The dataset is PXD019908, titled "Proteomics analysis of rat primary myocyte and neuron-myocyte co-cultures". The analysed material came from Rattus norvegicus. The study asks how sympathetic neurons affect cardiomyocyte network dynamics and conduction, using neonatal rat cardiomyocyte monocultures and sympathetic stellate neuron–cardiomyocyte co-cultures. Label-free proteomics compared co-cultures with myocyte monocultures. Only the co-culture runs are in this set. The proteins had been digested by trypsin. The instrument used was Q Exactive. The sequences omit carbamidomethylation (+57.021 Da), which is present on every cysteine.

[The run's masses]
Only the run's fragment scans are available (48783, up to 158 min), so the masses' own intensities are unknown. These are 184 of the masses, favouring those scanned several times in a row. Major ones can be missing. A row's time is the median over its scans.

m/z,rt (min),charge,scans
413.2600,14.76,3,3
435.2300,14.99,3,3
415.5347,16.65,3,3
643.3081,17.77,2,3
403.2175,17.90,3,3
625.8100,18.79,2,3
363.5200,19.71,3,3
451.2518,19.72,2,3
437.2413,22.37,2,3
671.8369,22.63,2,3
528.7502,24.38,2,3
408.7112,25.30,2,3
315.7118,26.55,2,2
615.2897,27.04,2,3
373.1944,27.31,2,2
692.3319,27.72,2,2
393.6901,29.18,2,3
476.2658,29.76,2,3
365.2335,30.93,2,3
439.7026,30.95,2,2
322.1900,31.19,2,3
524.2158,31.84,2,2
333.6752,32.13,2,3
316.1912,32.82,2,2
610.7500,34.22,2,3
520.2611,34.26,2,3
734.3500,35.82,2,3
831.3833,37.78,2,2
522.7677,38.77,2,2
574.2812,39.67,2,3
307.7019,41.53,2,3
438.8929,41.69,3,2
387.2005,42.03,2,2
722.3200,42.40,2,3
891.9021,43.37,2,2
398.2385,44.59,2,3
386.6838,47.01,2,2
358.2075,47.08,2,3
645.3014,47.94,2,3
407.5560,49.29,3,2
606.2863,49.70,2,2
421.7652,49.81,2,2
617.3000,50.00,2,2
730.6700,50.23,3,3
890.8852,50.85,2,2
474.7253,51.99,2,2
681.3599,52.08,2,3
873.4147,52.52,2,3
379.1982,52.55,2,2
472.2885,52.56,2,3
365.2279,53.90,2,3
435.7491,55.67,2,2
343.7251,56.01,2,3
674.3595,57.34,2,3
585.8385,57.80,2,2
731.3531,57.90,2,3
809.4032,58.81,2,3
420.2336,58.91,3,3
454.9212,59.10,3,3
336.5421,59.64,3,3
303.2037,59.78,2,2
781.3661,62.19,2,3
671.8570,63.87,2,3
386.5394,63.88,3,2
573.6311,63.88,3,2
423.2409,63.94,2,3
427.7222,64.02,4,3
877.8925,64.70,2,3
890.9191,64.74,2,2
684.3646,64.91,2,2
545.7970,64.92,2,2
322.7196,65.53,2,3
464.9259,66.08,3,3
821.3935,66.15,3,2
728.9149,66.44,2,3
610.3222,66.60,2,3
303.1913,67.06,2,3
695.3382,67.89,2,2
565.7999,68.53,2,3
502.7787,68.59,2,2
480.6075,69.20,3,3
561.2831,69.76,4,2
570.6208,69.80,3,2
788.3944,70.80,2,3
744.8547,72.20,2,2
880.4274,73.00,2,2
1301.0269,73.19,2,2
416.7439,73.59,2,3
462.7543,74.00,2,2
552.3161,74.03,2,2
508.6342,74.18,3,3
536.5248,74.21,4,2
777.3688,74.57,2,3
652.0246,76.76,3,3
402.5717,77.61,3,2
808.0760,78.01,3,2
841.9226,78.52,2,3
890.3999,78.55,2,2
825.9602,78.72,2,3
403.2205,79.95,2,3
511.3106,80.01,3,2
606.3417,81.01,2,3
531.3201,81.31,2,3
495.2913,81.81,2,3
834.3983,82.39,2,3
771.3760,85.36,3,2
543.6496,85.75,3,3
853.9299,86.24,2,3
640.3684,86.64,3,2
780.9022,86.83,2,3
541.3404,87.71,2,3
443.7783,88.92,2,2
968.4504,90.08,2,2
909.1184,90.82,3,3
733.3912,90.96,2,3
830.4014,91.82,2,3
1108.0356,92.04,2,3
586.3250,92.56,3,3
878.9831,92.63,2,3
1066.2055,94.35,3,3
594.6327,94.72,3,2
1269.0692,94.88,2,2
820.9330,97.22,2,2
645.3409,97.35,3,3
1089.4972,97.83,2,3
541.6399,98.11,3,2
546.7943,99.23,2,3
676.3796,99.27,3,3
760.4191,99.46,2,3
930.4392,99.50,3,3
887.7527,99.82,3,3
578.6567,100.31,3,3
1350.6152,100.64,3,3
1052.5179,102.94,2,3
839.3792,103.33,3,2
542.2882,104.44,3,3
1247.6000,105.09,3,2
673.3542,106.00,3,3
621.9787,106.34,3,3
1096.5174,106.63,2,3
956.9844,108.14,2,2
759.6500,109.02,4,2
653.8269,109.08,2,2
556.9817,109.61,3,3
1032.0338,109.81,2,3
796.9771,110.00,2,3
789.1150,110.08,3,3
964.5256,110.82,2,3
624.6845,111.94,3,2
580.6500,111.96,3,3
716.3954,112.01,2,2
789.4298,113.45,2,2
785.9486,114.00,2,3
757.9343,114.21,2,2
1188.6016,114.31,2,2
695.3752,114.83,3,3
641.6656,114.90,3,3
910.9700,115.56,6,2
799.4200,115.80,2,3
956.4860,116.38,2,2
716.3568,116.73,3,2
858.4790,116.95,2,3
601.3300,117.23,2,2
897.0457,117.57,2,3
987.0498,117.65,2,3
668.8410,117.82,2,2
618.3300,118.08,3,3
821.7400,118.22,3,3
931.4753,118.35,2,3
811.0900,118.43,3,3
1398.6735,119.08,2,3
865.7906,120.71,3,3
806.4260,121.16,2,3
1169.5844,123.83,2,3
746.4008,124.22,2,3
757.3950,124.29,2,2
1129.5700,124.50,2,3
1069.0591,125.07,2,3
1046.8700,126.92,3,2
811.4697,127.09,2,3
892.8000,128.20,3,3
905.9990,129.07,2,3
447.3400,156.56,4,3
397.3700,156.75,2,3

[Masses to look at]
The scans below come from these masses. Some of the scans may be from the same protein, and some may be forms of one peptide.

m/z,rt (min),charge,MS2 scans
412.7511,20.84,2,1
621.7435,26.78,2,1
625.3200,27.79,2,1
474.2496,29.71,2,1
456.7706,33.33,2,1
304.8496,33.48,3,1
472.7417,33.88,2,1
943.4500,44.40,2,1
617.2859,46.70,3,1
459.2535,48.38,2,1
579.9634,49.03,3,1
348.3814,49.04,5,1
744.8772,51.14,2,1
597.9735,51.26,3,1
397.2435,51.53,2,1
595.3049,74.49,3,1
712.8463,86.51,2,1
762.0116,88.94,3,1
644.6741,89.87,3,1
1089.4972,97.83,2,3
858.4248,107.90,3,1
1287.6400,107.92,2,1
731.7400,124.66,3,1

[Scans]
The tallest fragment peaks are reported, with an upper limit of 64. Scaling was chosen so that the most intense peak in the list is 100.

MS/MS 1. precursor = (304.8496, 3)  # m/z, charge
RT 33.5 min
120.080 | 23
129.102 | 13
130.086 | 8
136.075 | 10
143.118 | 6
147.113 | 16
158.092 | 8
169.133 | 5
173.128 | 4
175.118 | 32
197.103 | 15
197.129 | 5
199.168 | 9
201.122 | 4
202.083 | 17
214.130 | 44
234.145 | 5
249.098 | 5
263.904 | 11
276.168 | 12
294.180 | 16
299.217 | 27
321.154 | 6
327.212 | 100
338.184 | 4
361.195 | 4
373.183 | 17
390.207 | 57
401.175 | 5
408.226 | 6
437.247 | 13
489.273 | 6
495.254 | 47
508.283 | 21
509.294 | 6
Peptide call: GRIPVNTR
Certainty: 0.99
Source protein: Dihydrolipoyl dehydrogenase, mitochondrial (Dld, Q6P6R2)
What each peak is: y_1-NH3 158.092, internal PV-CO 169.133, y_1 175.118, b_2-NH3 197.103, internal PV 197.129, b_2 214.130, y_2 276.168, a_3 299.217, b_3 327.212, b_7-NH3²⁺ 361.195, y_3-NH3 373.183, y_3 390.207, y_4 489.273

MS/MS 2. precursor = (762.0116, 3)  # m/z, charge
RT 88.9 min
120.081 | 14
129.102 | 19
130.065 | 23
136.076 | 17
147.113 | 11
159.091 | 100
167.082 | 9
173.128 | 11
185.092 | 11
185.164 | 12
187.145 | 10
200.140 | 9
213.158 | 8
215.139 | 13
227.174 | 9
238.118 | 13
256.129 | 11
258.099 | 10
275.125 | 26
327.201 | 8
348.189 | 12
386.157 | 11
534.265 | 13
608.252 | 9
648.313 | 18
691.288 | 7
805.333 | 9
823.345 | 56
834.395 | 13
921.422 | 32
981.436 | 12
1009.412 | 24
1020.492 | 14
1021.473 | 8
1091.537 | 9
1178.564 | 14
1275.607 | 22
Peptide call: HHEGFTNWPSAVSWNWNSK
Certainty: 0.99
Source protein: Tissue alpha-L-fucosidase (Fuca1, P17164)
What each peak is: F immonium 120.081, y_1-H2O 129.102, y_1 147.113, W immonium 159.091, internal PS-H2O 167.082, internal PS 185.092, internal PSA-H2O 238.118, internal PSA 256.129, b_2 275.125, y_3 348.189, b_3-H2O 386.157, y_4 534.265, b_5 608.252, y_5 648.313, b_6-H2O 691.288, b_7-H2O 805.333, b_7 823.345, y_6 834.395, y_7 921.422, a_8 981.436, b_8 1009.412, y_8 1020.492, y_9 1091.537, y_10 1178.564, y_11 1275.607

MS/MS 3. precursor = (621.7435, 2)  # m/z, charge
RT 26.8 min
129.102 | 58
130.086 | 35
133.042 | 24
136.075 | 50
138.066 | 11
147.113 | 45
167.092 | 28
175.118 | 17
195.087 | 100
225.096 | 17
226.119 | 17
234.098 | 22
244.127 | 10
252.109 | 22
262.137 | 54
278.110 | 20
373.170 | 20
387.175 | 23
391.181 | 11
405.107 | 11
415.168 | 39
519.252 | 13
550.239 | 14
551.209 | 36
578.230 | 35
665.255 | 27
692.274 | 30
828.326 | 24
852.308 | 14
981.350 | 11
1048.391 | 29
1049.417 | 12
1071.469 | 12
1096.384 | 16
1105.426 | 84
Peptide call: HGGYYNCEDK
Certainty: 0.99
Source protein: Tissue alpha-L-fucosidase (Fuca1, P17164)
What each peak is: y_1-H2O 129.102, y_1-NH3 130.086, C(cam) immonium 133.042, Y immonium 136.075, y_1 147.113, a_2 167.092, b_2 195.087, b_3-H2O 234.098, y_2-H2O 244.127, b_3 252.109, y_2 262.137, internal YN 278.110, y_3-H2O 373.170, a_4 387.175, y_3 391.181, internal CED 405.107, b_4 415.168, a_5 550.239, y_4 551.209, b_5 578.230, y_5 665.255, b_6 692.274, y_6 828.326, b_7 852.308, b_8 981.350, y_8 1048.391, b_9 1096.384, y_9 1105.426

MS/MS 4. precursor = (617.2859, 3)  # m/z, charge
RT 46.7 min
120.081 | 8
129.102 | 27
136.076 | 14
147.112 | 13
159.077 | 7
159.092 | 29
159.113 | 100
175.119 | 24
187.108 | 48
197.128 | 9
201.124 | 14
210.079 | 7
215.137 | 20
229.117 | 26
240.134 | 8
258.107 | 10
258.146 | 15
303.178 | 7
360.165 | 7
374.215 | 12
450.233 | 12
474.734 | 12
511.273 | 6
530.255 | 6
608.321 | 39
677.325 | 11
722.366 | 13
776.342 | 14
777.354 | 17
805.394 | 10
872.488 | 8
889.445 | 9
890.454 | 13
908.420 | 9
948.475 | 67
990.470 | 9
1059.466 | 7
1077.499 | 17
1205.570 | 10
Peptide call: SVASGGWQEPENPHAQR
Certainty: 0.90
Source protein: Dynactin subunit 4 (Dctn4, Q9QUR2)
What each peak is: internal AS 159.077, W immonium 159.092, a_2 159.113, y_1 175.119, b_2 187.108, b_3-H2O 240.134, internal QE 258.107, b_3 258.146, y_2 303.178, y_3 374.215, y_8²⁺ 474.734, y_4 511.273, y_9-H2O²⁺ 530.255, y_5 608.321, y_6 722.366, y_8 948.475, y_9 1077.499, y_10 1205.570

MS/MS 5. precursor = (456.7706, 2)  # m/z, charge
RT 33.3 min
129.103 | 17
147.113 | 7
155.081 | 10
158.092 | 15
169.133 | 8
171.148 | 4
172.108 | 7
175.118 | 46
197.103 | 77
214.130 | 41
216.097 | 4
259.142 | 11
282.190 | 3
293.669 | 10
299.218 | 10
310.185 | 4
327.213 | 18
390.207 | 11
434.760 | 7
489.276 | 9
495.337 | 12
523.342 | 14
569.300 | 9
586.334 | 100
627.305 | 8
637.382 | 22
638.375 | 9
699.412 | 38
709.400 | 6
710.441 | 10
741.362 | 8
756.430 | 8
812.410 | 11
The same neutral mass as scan 1, at another charge and at about the same time. Recurring here: that scan's b_2, b_3, y_1, y_3 and y_4.
Peptide call: GRIPVNTR
Certainty: 0.99
Source protein: Dihydrolipoyl dehydrogenase, mitochondrial (Dld, Q6P6R2)
What each peak is: y_1-NH3 158.092, y_1 175.118, b_2-NH3 197.103, b_2 214.130, internal NT 216.097, y_2-NH3 259.142, y_5²⁺ 293.669, a_3 299.218, b_3-NH3 310.185, b_3 327.213, y_3 390.207, y_4 489.276, a_5 495.337, b_5 523.342, y_5-NH3 569.300, y_5 586.334, b_6 637.382, y_6 699.412

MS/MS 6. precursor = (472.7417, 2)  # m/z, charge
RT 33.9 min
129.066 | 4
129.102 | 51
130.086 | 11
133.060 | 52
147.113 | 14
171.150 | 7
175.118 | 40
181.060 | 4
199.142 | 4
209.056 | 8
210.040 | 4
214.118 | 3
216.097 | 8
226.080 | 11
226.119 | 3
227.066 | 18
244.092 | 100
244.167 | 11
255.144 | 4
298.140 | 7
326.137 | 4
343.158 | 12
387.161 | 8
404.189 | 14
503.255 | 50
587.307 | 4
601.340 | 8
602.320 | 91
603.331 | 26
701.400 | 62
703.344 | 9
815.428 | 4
Peptide call: DQVVVNDR
Certainty: 0.99
Source protein: Tissue alpha-L-fucosidase (Fuca1, P17164)
What each peak is: internal VV-CO 171.150, y_1 175.118, internal VV 199.142, internal VN 214.118, a_2 216.097, b_2-H2O 226.080, b_2-NH3 227.066, b_2 244.092, b_3-NH3 326.137, b_3 343.158, y_3-NH3 387.161, y_3 404.189, y_4 503.255, y_5 602.320, y_6 701.400

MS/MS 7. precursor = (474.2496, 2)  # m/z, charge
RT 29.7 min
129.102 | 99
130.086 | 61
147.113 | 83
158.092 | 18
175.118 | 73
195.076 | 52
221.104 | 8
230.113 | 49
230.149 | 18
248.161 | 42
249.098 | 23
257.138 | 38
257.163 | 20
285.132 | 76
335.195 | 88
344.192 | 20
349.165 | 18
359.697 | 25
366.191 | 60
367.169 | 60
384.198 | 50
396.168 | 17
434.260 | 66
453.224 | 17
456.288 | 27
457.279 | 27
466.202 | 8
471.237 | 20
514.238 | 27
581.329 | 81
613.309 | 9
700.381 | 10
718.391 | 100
Peptide call: TQHFVSTK
Certainty: 0.99
Source protein: Tissue alpha-L-fucosidase (Fuca1, P17164)
What each peak is: y_1-H2O 129.102, y_1-NH3 130.086, y_1 147.113, b_2 230.113, y_2-H2O 230.149, y_2 248.161, internal HF-CO 257.138, internal HF 285.132, y_3 335.195, b_3-H2O 349.165, y_6²⁺ 359.697, b_3 367.169, y_4 434.260, internal HFVS 471.237, b_4 514.238, y_5 581.329, b_5 613.309, y_6-H2O 700.381, y_6 718.391

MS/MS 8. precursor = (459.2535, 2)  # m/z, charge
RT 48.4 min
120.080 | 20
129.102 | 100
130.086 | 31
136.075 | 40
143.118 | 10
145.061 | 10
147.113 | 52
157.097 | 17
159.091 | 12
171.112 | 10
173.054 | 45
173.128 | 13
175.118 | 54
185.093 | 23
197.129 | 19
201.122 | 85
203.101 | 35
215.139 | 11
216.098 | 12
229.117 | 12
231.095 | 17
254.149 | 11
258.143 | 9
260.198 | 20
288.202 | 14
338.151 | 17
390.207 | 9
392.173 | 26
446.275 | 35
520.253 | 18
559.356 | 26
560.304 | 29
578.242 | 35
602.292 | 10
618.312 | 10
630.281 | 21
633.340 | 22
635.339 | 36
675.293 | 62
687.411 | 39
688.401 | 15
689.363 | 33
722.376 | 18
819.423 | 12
Peptide call: unidentified

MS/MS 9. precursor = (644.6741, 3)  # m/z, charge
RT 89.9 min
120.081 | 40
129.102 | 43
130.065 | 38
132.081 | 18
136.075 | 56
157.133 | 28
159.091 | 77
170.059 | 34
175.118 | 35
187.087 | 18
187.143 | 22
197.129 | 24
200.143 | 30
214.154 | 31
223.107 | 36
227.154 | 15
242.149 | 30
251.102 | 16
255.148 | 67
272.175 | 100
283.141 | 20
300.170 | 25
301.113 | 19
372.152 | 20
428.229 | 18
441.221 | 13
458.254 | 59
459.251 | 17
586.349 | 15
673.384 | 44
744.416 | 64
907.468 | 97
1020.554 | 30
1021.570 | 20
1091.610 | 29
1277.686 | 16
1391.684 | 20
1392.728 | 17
Peptide call: WLQINGEAIYASKPWR
Certainty: 0.99
Source protein: Tissue alpha-L-fucosidase (Fuca1, P17164)
What each peak is: Y immonium 136.075, W immonium 159.091, y_1 175.118, internal LQ-CO 214.154, internal LQ 242.149, a_2 272.175, b_2 300.170, internal NGE 301.113, internal NGEA 372.152, b_3 428.229, y_3-NH3 441.221, y_3 458.254, y_4 586.349, y_5 673.384, y_6 744.416, y_7 907.468, y_8 1020.554, y_9 1091.610, y_11 1277.686, y_12 1391.684

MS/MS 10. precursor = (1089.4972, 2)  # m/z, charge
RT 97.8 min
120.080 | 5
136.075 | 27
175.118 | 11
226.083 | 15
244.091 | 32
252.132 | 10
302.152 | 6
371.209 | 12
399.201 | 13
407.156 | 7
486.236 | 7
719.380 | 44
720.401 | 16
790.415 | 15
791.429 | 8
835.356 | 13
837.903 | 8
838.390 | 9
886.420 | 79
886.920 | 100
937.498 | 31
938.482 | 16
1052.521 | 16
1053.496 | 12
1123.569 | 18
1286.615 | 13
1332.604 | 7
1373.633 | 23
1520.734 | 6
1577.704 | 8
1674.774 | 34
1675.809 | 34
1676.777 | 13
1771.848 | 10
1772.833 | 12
Peptide call: ENYPPGFSYADFAPQFTAR
Certainty: 0.99
Source protein: Tissue alpha-L-fucosidase (Fuca1, P17164)
What each peak is: F immonium 120.080, Y immonium 136.075, y_1 175.118, b_2-H2O 226.083, b_2 244.091, internal PPG 252.132, internal PGF 302.152, internal PPGF 399.201, b_3 407.156, internal PPGFS 486.236, y_6 719.380, y_7 790.415, y_15²⁺ 837.903, y_16²⁺ 886.420, y_16²⁺ 13C 886.920, y_8 937.498, y_9 1052.521, y_10 1123.569, y_11 1286.615, y_12 1373.633, y_13 1520.734, y_15 1674.774, y_16 1771.848

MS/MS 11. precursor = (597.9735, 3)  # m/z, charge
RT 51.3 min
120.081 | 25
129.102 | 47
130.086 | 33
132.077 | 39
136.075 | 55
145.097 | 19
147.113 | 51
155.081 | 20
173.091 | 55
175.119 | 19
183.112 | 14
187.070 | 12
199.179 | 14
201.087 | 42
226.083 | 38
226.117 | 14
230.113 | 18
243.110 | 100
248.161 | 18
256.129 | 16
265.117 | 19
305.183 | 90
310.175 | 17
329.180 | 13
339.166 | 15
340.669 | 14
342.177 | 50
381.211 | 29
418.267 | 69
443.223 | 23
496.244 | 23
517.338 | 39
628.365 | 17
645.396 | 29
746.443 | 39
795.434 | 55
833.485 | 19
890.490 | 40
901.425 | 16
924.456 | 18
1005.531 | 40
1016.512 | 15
Peptide call: NQVTATTADGSTQVIGTK
Certainty: 0.99
Source protein: Dihydrolipoyl dehydrogenase, mitochondrial (Dld, Q6P6R2)
What each peak is: y_1-H2O 129.102, y_1-NH3 130.086, internal TA-CO 145.097, y_1 147.113, internal TA-H2O 155.081, internal TA 173.091, internal AD 187.070, b_2-NH3 226.083, internal TQ 230.113, b_2 243.110, y_2 248.161, y_3 305.183, internal QVT 329.180, b_3 342.177, y_4 418.267, b_4 443.223, y_5 517.338, y_6-NH3 628.365, y_6 645.396, y_7 746.443, y_8 833.485, y_9 890.490, y_10 1005.531

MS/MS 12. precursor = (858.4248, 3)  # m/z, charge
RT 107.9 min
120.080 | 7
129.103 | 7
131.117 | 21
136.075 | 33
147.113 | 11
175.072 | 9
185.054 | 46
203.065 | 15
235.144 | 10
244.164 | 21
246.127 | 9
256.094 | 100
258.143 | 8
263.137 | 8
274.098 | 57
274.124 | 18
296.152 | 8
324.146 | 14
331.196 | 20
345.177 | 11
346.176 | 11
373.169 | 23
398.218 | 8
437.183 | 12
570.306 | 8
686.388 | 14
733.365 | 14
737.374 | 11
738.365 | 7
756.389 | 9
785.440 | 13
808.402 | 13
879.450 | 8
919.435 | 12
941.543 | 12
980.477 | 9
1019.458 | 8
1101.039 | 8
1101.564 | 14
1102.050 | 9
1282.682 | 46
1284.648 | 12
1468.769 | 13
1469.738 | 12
Peptide call: DSAVYATFLHWPEDGVVNLQSPK
Certainty: 0.99
Source protein: Tissue alpha-L-fucosidase (Fuca1, P17164)
What each peak is: F immonium 120.080, y_1-H2O 129.103, Y immonium 136.075, y_1 147.113, a_2 175.072, b_2-H2O 185.054, b_2 203.065, internal VY-CO 235.144, y_2 244.164, b_3-H2O 256.094, internal SAV 258.143, internal VY 263.137, b_3 274.098, internal HW 324.146, y_3 331.196, a_4 345.177, b_4 373.169, internal FLH 398.218, y_6 686.388, y_7 785.440, y_9 941.543, y_19²⁺ 1101.039, y_12 1282.682, y_13 1468.769

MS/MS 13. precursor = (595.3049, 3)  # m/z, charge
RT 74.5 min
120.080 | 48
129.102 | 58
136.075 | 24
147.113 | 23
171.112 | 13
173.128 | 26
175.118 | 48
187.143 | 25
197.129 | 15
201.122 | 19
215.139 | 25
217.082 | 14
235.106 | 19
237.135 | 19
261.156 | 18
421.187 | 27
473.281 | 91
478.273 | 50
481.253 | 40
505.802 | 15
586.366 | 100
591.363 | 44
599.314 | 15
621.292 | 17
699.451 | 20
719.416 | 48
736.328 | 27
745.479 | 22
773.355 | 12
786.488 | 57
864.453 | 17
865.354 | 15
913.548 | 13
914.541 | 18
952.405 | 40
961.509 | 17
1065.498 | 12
Peptide call: VHGLALQISEDSLCNK
Certainty: 0.99
Source protein: Monofunctional C1-tetrahydrofolate synthase, mitochondrial (Mthfd1l, B2GUZ3)
What each peak is: y_1-H2O 129.102, y_1 147.113, b_2 237.135, y_2 261.156, y_3 421.187, b_5 478.273, b_6 591.363, b_7 719.416, y_6 736.328, y_8 952.405, y_9 1065.498

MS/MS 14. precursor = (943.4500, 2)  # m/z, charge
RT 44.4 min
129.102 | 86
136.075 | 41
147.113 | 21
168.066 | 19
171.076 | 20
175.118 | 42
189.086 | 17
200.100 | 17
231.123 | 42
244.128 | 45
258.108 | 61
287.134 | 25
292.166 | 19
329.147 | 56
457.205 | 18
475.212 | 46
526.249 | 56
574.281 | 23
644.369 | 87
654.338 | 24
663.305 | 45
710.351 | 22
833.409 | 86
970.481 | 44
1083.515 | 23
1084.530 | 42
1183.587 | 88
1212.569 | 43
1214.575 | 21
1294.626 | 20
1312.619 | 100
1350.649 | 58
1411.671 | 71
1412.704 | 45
Peptide call: TSSAQVEGGVHGLHSYEK
Certainty: 0.99
Source protein: Inosine-5'-monophosphate dehydrogenase 2 (Impdh2, E9PU28)
What each peak is: y_1-H2O 129.102, Y immonium 136.075, y_1 147.113, b_2-H2O 171.076, b_2 189.086, internal AQ 200.100, b_3-H2O 258.108, internal SAQ 287.134, b_4-H2O 329.147, b_5-H2O 457.205, b_5 475.212, y_4 526.249, b_6 574.281, y_5 663.305, y_7 833.409, y_8 970.481, y_11 1183.587, y_12-H2O 1294.626, y_12 1312.619, y_13 1411.671

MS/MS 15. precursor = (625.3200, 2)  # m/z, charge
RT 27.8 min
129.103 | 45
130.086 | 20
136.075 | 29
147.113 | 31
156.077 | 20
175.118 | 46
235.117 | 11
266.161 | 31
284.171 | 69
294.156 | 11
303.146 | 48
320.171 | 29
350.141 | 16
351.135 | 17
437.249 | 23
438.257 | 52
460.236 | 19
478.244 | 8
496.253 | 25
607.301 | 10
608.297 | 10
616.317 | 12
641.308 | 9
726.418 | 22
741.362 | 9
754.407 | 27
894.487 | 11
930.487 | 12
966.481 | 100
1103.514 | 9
Peptide call: YRPHSLPDHK
Certainty: 0.90
Source protein: Tissue alpha-L-fucosidase (Fuca1, P17164)
What each peak is: y_1-H2O 129.103, y_1-NH3 130.086, Y immonium 136.075, y_1 147.113, internal PH 235.117, y_2-H2O 266.161, y_2 284.171, b_2-NH3 303.146, b_2 320.171, y_4-H2O 478.244, y_4 496.253, p-H2O²⁺ 616.317, b_5 641.308, b_6 754.407, y_8 930.487, b_8 966.481

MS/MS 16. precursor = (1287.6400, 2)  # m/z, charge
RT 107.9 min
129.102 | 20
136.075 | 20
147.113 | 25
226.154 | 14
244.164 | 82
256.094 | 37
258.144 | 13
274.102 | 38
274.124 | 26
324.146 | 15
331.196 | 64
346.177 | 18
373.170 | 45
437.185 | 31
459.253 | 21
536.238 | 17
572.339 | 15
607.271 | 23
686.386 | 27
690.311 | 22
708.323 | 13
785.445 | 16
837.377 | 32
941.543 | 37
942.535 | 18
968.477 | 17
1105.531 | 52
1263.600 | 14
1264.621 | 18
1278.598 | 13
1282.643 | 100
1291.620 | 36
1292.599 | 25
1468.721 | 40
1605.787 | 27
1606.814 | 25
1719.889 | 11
Peptide call: DSAVYATFLHWPEDGVVNLQSPK with an M+1 precursor
Certainty: 0.99
Source protein: Tissue alpha-L-fucosidase (Fuca1, P17164)
What each peak is: y_1-H2O 129.102, Y immonium 136.075, y_1 147.113, y_2-H2O 226.154, y_2 244.164, b_3-H2O 256.094, internal SAV 258.144, b_3 274.102, internal HW 324.146, y_3 331.196, b_4 373.170, y_4 459.253, b_5 536.238, y_5 572.339, b_6 607.271, y_6 686.386, b_7-H2O 690.311, b_7 708.323, y_7 785.445, b_8-H2O 837.377, y_9 941.543, b_9 968.477, b_10 1105.531, y_12 1282.643, b_11 1291.620, y_13 1468.721, y_14 1605.787

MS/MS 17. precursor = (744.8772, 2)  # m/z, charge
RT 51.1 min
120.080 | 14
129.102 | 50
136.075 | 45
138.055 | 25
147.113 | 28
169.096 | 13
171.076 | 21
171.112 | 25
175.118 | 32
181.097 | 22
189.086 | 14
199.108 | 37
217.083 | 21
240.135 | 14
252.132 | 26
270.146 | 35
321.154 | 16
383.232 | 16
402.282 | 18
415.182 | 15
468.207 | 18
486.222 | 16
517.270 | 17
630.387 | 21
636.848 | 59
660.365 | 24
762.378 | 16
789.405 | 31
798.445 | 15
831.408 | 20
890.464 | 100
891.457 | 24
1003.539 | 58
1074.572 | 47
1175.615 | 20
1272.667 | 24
Peptide call: TDPTALTEEEVRK
Certainty: 0.99
Source protein: Monofunctional C1-tetrahydrofolate synthase, mitochondrial (Mthfd1l, B2GUZ3)
What each peak is: y_1-H2O 129.102, y_1 147.113, internal PT-CO 171.112, internal PT-H2O 181.097, a_2 189.086, internal PT 199.108, b_2 217.083, internal PTA-H2O 252.132, internal PTA 270.146, y_3 402.282, b_4 415.182, b_5-H2O 468.207, b_5 486.222, y_11²⁺ 636.848, y_5 660.365, y_6 789.405, y_7 890.464, y_8 1003.539, y_9 1074.572, y_10 1175.615, y_11 1272.667

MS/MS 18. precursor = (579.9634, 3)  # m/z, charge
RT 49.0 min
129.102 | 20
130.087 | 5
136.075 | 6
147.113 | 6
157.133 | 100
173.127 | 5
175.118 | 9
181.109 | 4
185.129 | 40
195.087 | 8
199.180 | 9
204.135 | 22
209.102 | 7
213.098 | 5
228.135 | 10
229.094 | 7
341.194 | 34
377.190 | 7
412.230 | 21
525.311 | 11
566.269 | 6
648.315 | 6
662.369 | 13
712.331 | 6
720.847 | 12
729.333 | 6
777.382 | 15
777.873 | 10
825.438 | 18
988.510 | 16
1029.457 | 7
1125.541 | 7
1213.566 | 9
Peptide call: ALLNNSHYYHLAHGK
Certainty: 0.99
Source protein: Dihydrolipoyl dehydrogenase, mitochondrial (Dld, Q6P6R2)
What each peak is: y_1-H2O 129.102, y_1-NH3 130.087, Y immonium 136.075, y_1 147.113, a_2 157.133, internal AH-CO 181.109, b_2 185.129, internal HG 195.087, y_2 204.135, internal AH 209.102, internal LN 228.135, internal NN 229.094, y_3 341.194, y_4 412.230, y_5 525.311, y_6 662.369, y_12-NH3²⁺ 712.331, y_12²⁺ 720.847, y_13²⁺ 777.382, y_7 825.438, y_8 988.510, y_9 1125.541, b_10 1213.566

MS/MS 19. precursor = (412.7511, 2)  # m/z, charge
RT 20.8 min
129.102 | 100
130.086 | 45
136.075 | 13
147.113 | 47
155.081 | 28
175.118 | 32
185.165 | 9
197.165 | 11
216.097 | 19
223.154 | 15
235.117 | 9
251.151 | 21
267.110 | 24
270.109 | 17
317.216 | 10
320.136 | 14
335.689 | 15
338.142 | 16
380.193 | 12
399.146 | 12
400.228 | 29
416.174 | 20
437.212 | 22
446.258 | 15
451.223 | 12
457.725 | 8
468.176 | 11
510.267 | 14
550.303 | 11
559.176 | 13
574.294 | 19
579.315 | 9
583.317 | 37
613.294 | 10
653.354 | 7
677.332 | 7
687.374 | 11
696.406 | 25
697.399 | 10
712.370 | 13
Peptide call: KLHEAVK
Certainty: 0.99
Source protein: Cullin-4A (Cul4a, B2RYJ3)
What each peak is: y_1-H2O 129.102, y_1-NH3 130.086, y_1 147.113, y_3 317.216, internal HEA-H2O 320.136, internal HEA 338.142, internal LHE 380.193, internal HEAV 437.212, y_4 446.258, b_5 579.315, y_5 583.317, y_6 696.406

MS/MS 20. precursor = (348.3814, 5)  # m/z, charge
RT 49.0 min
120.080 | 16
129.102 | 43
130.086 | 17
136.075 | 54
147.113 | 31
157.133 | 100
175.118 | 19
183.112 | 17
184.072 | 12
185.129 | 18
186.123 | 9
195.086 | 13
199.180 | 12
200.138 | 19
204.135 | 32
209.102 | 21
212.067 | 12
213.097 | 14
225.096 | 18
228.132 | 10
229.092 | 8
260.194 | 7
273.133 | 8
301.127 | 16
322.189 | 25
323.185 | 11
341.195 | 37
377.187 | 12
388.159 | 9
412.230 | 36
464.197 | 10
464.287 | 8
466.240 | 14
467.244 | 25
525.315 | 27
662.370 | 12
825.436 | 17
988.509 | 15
Same neutral mass as scan 18, in a different charge state and at about the same time. The peaks in common include scan 18's y_1, y_2, y_3, y_4, y_5, y_6, y_7 and y_8.
Peptide call: ALLNNSHYYHLAHGK
Certainty: 0.99
Source protein: Dihydrolipoyl dehydrogenase, mitochondrial (Dld, Q6P6R2)
What each peak is: y_1-H2O 129.102, y_1-NH3 130.086, Y immonium 136.075, y_1 147.113, a_2 157.133, b_2 185.129, y_2-H2O 186.123, internal HG 195.086, internal LN-CO 200.138, y_2 204.135, internal AH 209.102, internal SH 225.096, internal LN 228.132, internal NN 229.092, internal HY-CO 273.133, internal HY 301.127, internal HLA 322.189, y_3-H2O 323.185, y_3 341.195, internal SHY 388.159, y_4 412.230, y_5 525.315, y_6 662.370, y_7 825.436, y_8 988.509

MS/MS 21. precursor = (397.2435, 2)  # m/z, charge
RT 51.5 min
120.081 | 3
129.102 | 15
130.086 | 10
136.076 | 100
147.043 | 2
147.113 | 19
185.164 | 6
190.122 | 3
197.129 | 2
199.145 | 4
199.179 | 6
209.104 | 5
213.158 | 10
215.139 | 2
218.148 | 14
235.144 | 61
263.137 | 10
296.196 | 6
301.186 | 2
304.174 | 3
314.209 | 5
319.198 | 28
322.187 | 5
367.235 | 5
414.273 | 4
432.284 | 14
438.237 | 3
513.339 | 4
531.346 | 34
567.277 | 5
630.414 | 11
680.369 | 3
Peptide call: YVVLTAK
Certainty: 0.99
Source protein: Tissue alpha-L-fucosidase (Fuca1, P17164)
What each peak is: y_1-H2O 129.102, y_1-NH3 130.086, Y immonium 136.076, y_1 147.113, internal VL-CO 185.164, internal LT-H2O 197.129, internal VL 213.158, internal LT 215.139, y_2 218.148, a_2 235.144, b_2 263.137, y_3-H2O 301.186, y_3 319.198, y_4-H2O 414.273, y_4 432.284, y_5-H2O 513.339, y_5 531.346, y_6 630.414

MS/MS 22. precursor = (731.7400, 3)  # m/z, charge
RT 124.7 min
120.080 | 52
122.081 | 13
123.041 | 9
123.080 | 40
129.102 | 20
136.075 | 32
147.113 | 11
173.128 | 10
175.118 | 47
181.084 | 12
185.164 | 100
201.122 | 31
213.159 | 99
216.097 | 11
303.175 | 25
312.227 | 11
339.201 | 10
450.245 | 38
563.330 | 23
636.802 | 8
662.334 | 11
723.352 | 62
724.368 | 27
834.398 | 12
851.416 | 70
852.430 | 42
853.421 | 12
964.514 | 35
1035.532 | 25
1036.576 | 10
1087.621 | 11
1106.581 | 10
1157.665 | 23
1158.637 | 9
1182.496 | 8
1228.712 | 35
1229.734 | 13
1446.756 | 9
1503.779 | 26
Peptide call: VLVIGAHGPLEAALQCLFQR with an M+1 precursor
Certainty: 0.99
Source protein: Monofunctional C1-tetrahydrofolate synthase, mitochondrial (Mthfd1l, B2GUZ3)
What each peak is: F immonium 120.080, y_1 175.118, a_2 185.164, b_2 213.159, y_2 303.175, b_3 312.227, y_3 450.245, y_4 563.330, y_5 723.352, y_6-NH3 834.398, y_6 851.416, y_7 964.514, y_8 1035.532, y_9 1106.581, b_12 1157.665, b_13 1228.712

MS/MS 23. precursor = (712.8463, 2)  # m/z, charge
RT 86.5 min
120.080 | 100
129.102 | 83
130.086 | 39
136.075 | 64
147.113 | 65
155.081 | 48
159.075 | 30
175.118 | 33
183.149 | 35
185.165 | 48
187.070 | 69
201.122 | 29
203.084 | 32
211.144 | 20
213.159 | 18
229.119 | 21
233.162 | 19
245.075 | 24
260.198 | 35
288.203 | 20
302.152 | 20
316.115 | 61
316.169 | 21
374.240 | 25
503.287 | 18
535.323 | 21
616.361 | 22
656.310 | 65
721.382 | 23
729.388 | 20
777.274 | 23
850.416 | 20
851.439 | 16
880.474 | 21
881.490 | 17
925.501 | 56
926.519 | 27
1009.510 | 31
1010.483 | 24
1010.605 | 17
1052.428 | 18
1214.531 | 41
Peptide call: IPGFCEGEFQIK
Certainty: 0.99
Source protein: Serine incorporator 3 (Serinc3, Q5U2V2)
What each peak is: F immonium 120.080, y_1-H2O 129.102, y_1-NH3 130.086, y_1 147.113, a_2 183.149, b_2 211.144, y_2 260.198, internal PGF 302.152, internal EGE 316.115, y_4 535.323, y_11²⁺ 656.310, y_6 721.382, y_7 850.416, y_10 1214.531

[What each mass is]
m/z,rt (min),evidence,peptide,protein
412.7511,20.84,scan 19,KLHEAVK,Cul4a
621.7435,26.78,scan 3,HGGYYNCEDK,Fuca1
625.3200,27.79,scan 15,YRPHSLPDHK,Fuca1
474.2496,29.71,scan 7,TQHFVSTK,Fuca1
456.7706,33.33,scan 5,GRIPVNTR,Dld
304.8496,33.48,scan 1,GRIPVNTR,Dld
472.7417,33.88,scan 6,DQVVVNDR,Fuca1
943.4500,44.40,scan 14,TSSAQVEGGVHGLHSYEK,Impdh2
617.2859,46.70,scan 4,SVASGGWQEPENPHAQR,Dctn4
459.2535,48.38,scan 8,not assigned,-
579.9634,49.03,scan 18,ALLNNSHYYHLAHGK,Dld
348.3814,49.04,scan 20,ALLNNSHYYHLAHGK,Dld
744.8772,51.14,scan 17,TDPTALTEEEVRK,Mthfd1l
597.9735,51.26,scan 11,NQVTATTADGSTQVIGTK,Dld
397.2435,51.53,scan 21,YVVLTAK,Fuca1
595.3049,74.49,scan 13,VHGLALQISEDSLCNK,Mthfd1l
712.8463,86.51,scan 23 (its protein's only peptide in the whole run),IPGFCEGEFQIK,Serinc3 (rests on one peptide)
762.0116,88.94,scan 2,HHEGFTNWPSAVSWNWNSK,Fuca1
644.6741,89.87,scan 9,WLQINGEAIYASKPWR,Fuca1
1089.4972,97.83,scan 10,ENYPPGFSYADFAPQFTAR,Fuca1
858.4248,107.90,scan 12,DSAVYATFLHWPEDGVVNLQSPK,Fuca1
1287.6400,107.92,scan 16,DSAVYATFLHWPEDGVVNLQSPK with an M+1 precursor,Fuca1
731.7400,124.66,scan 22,VLVIGAHGPLEAALQCLFQR with an M+1 precursor,Mthfd1l

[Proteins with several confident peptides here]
- Scans 1, 5, 11, 18 and 20: 3 peptides of Dihydrolipoyl dehydrogenase, mitochondrial (Dld, Q6P6R2). These scans cover residues 90-104, 160-177 and 335-342 of its 509 residues.
- Scans 2, 3, 6, 7, 9, 10, 12, 15, 16 and 21: 9 peptides of Tissue alpha-L-fucosidase (Fuca1, P17164). These scans cover residues 91-109, 127-152, 199-206, 253-260, 269-288, 357-372 and 388-410 of its 462 residues.
- Scans 13, 17 and 22: 3 peptides of Monofunctional C1-tetrahydrofolate synthase, mitochondrial (Mthfd1l, B2GUZ3). These scans cover residues 152-167, 222-241 and 547-559 of its 977 residues.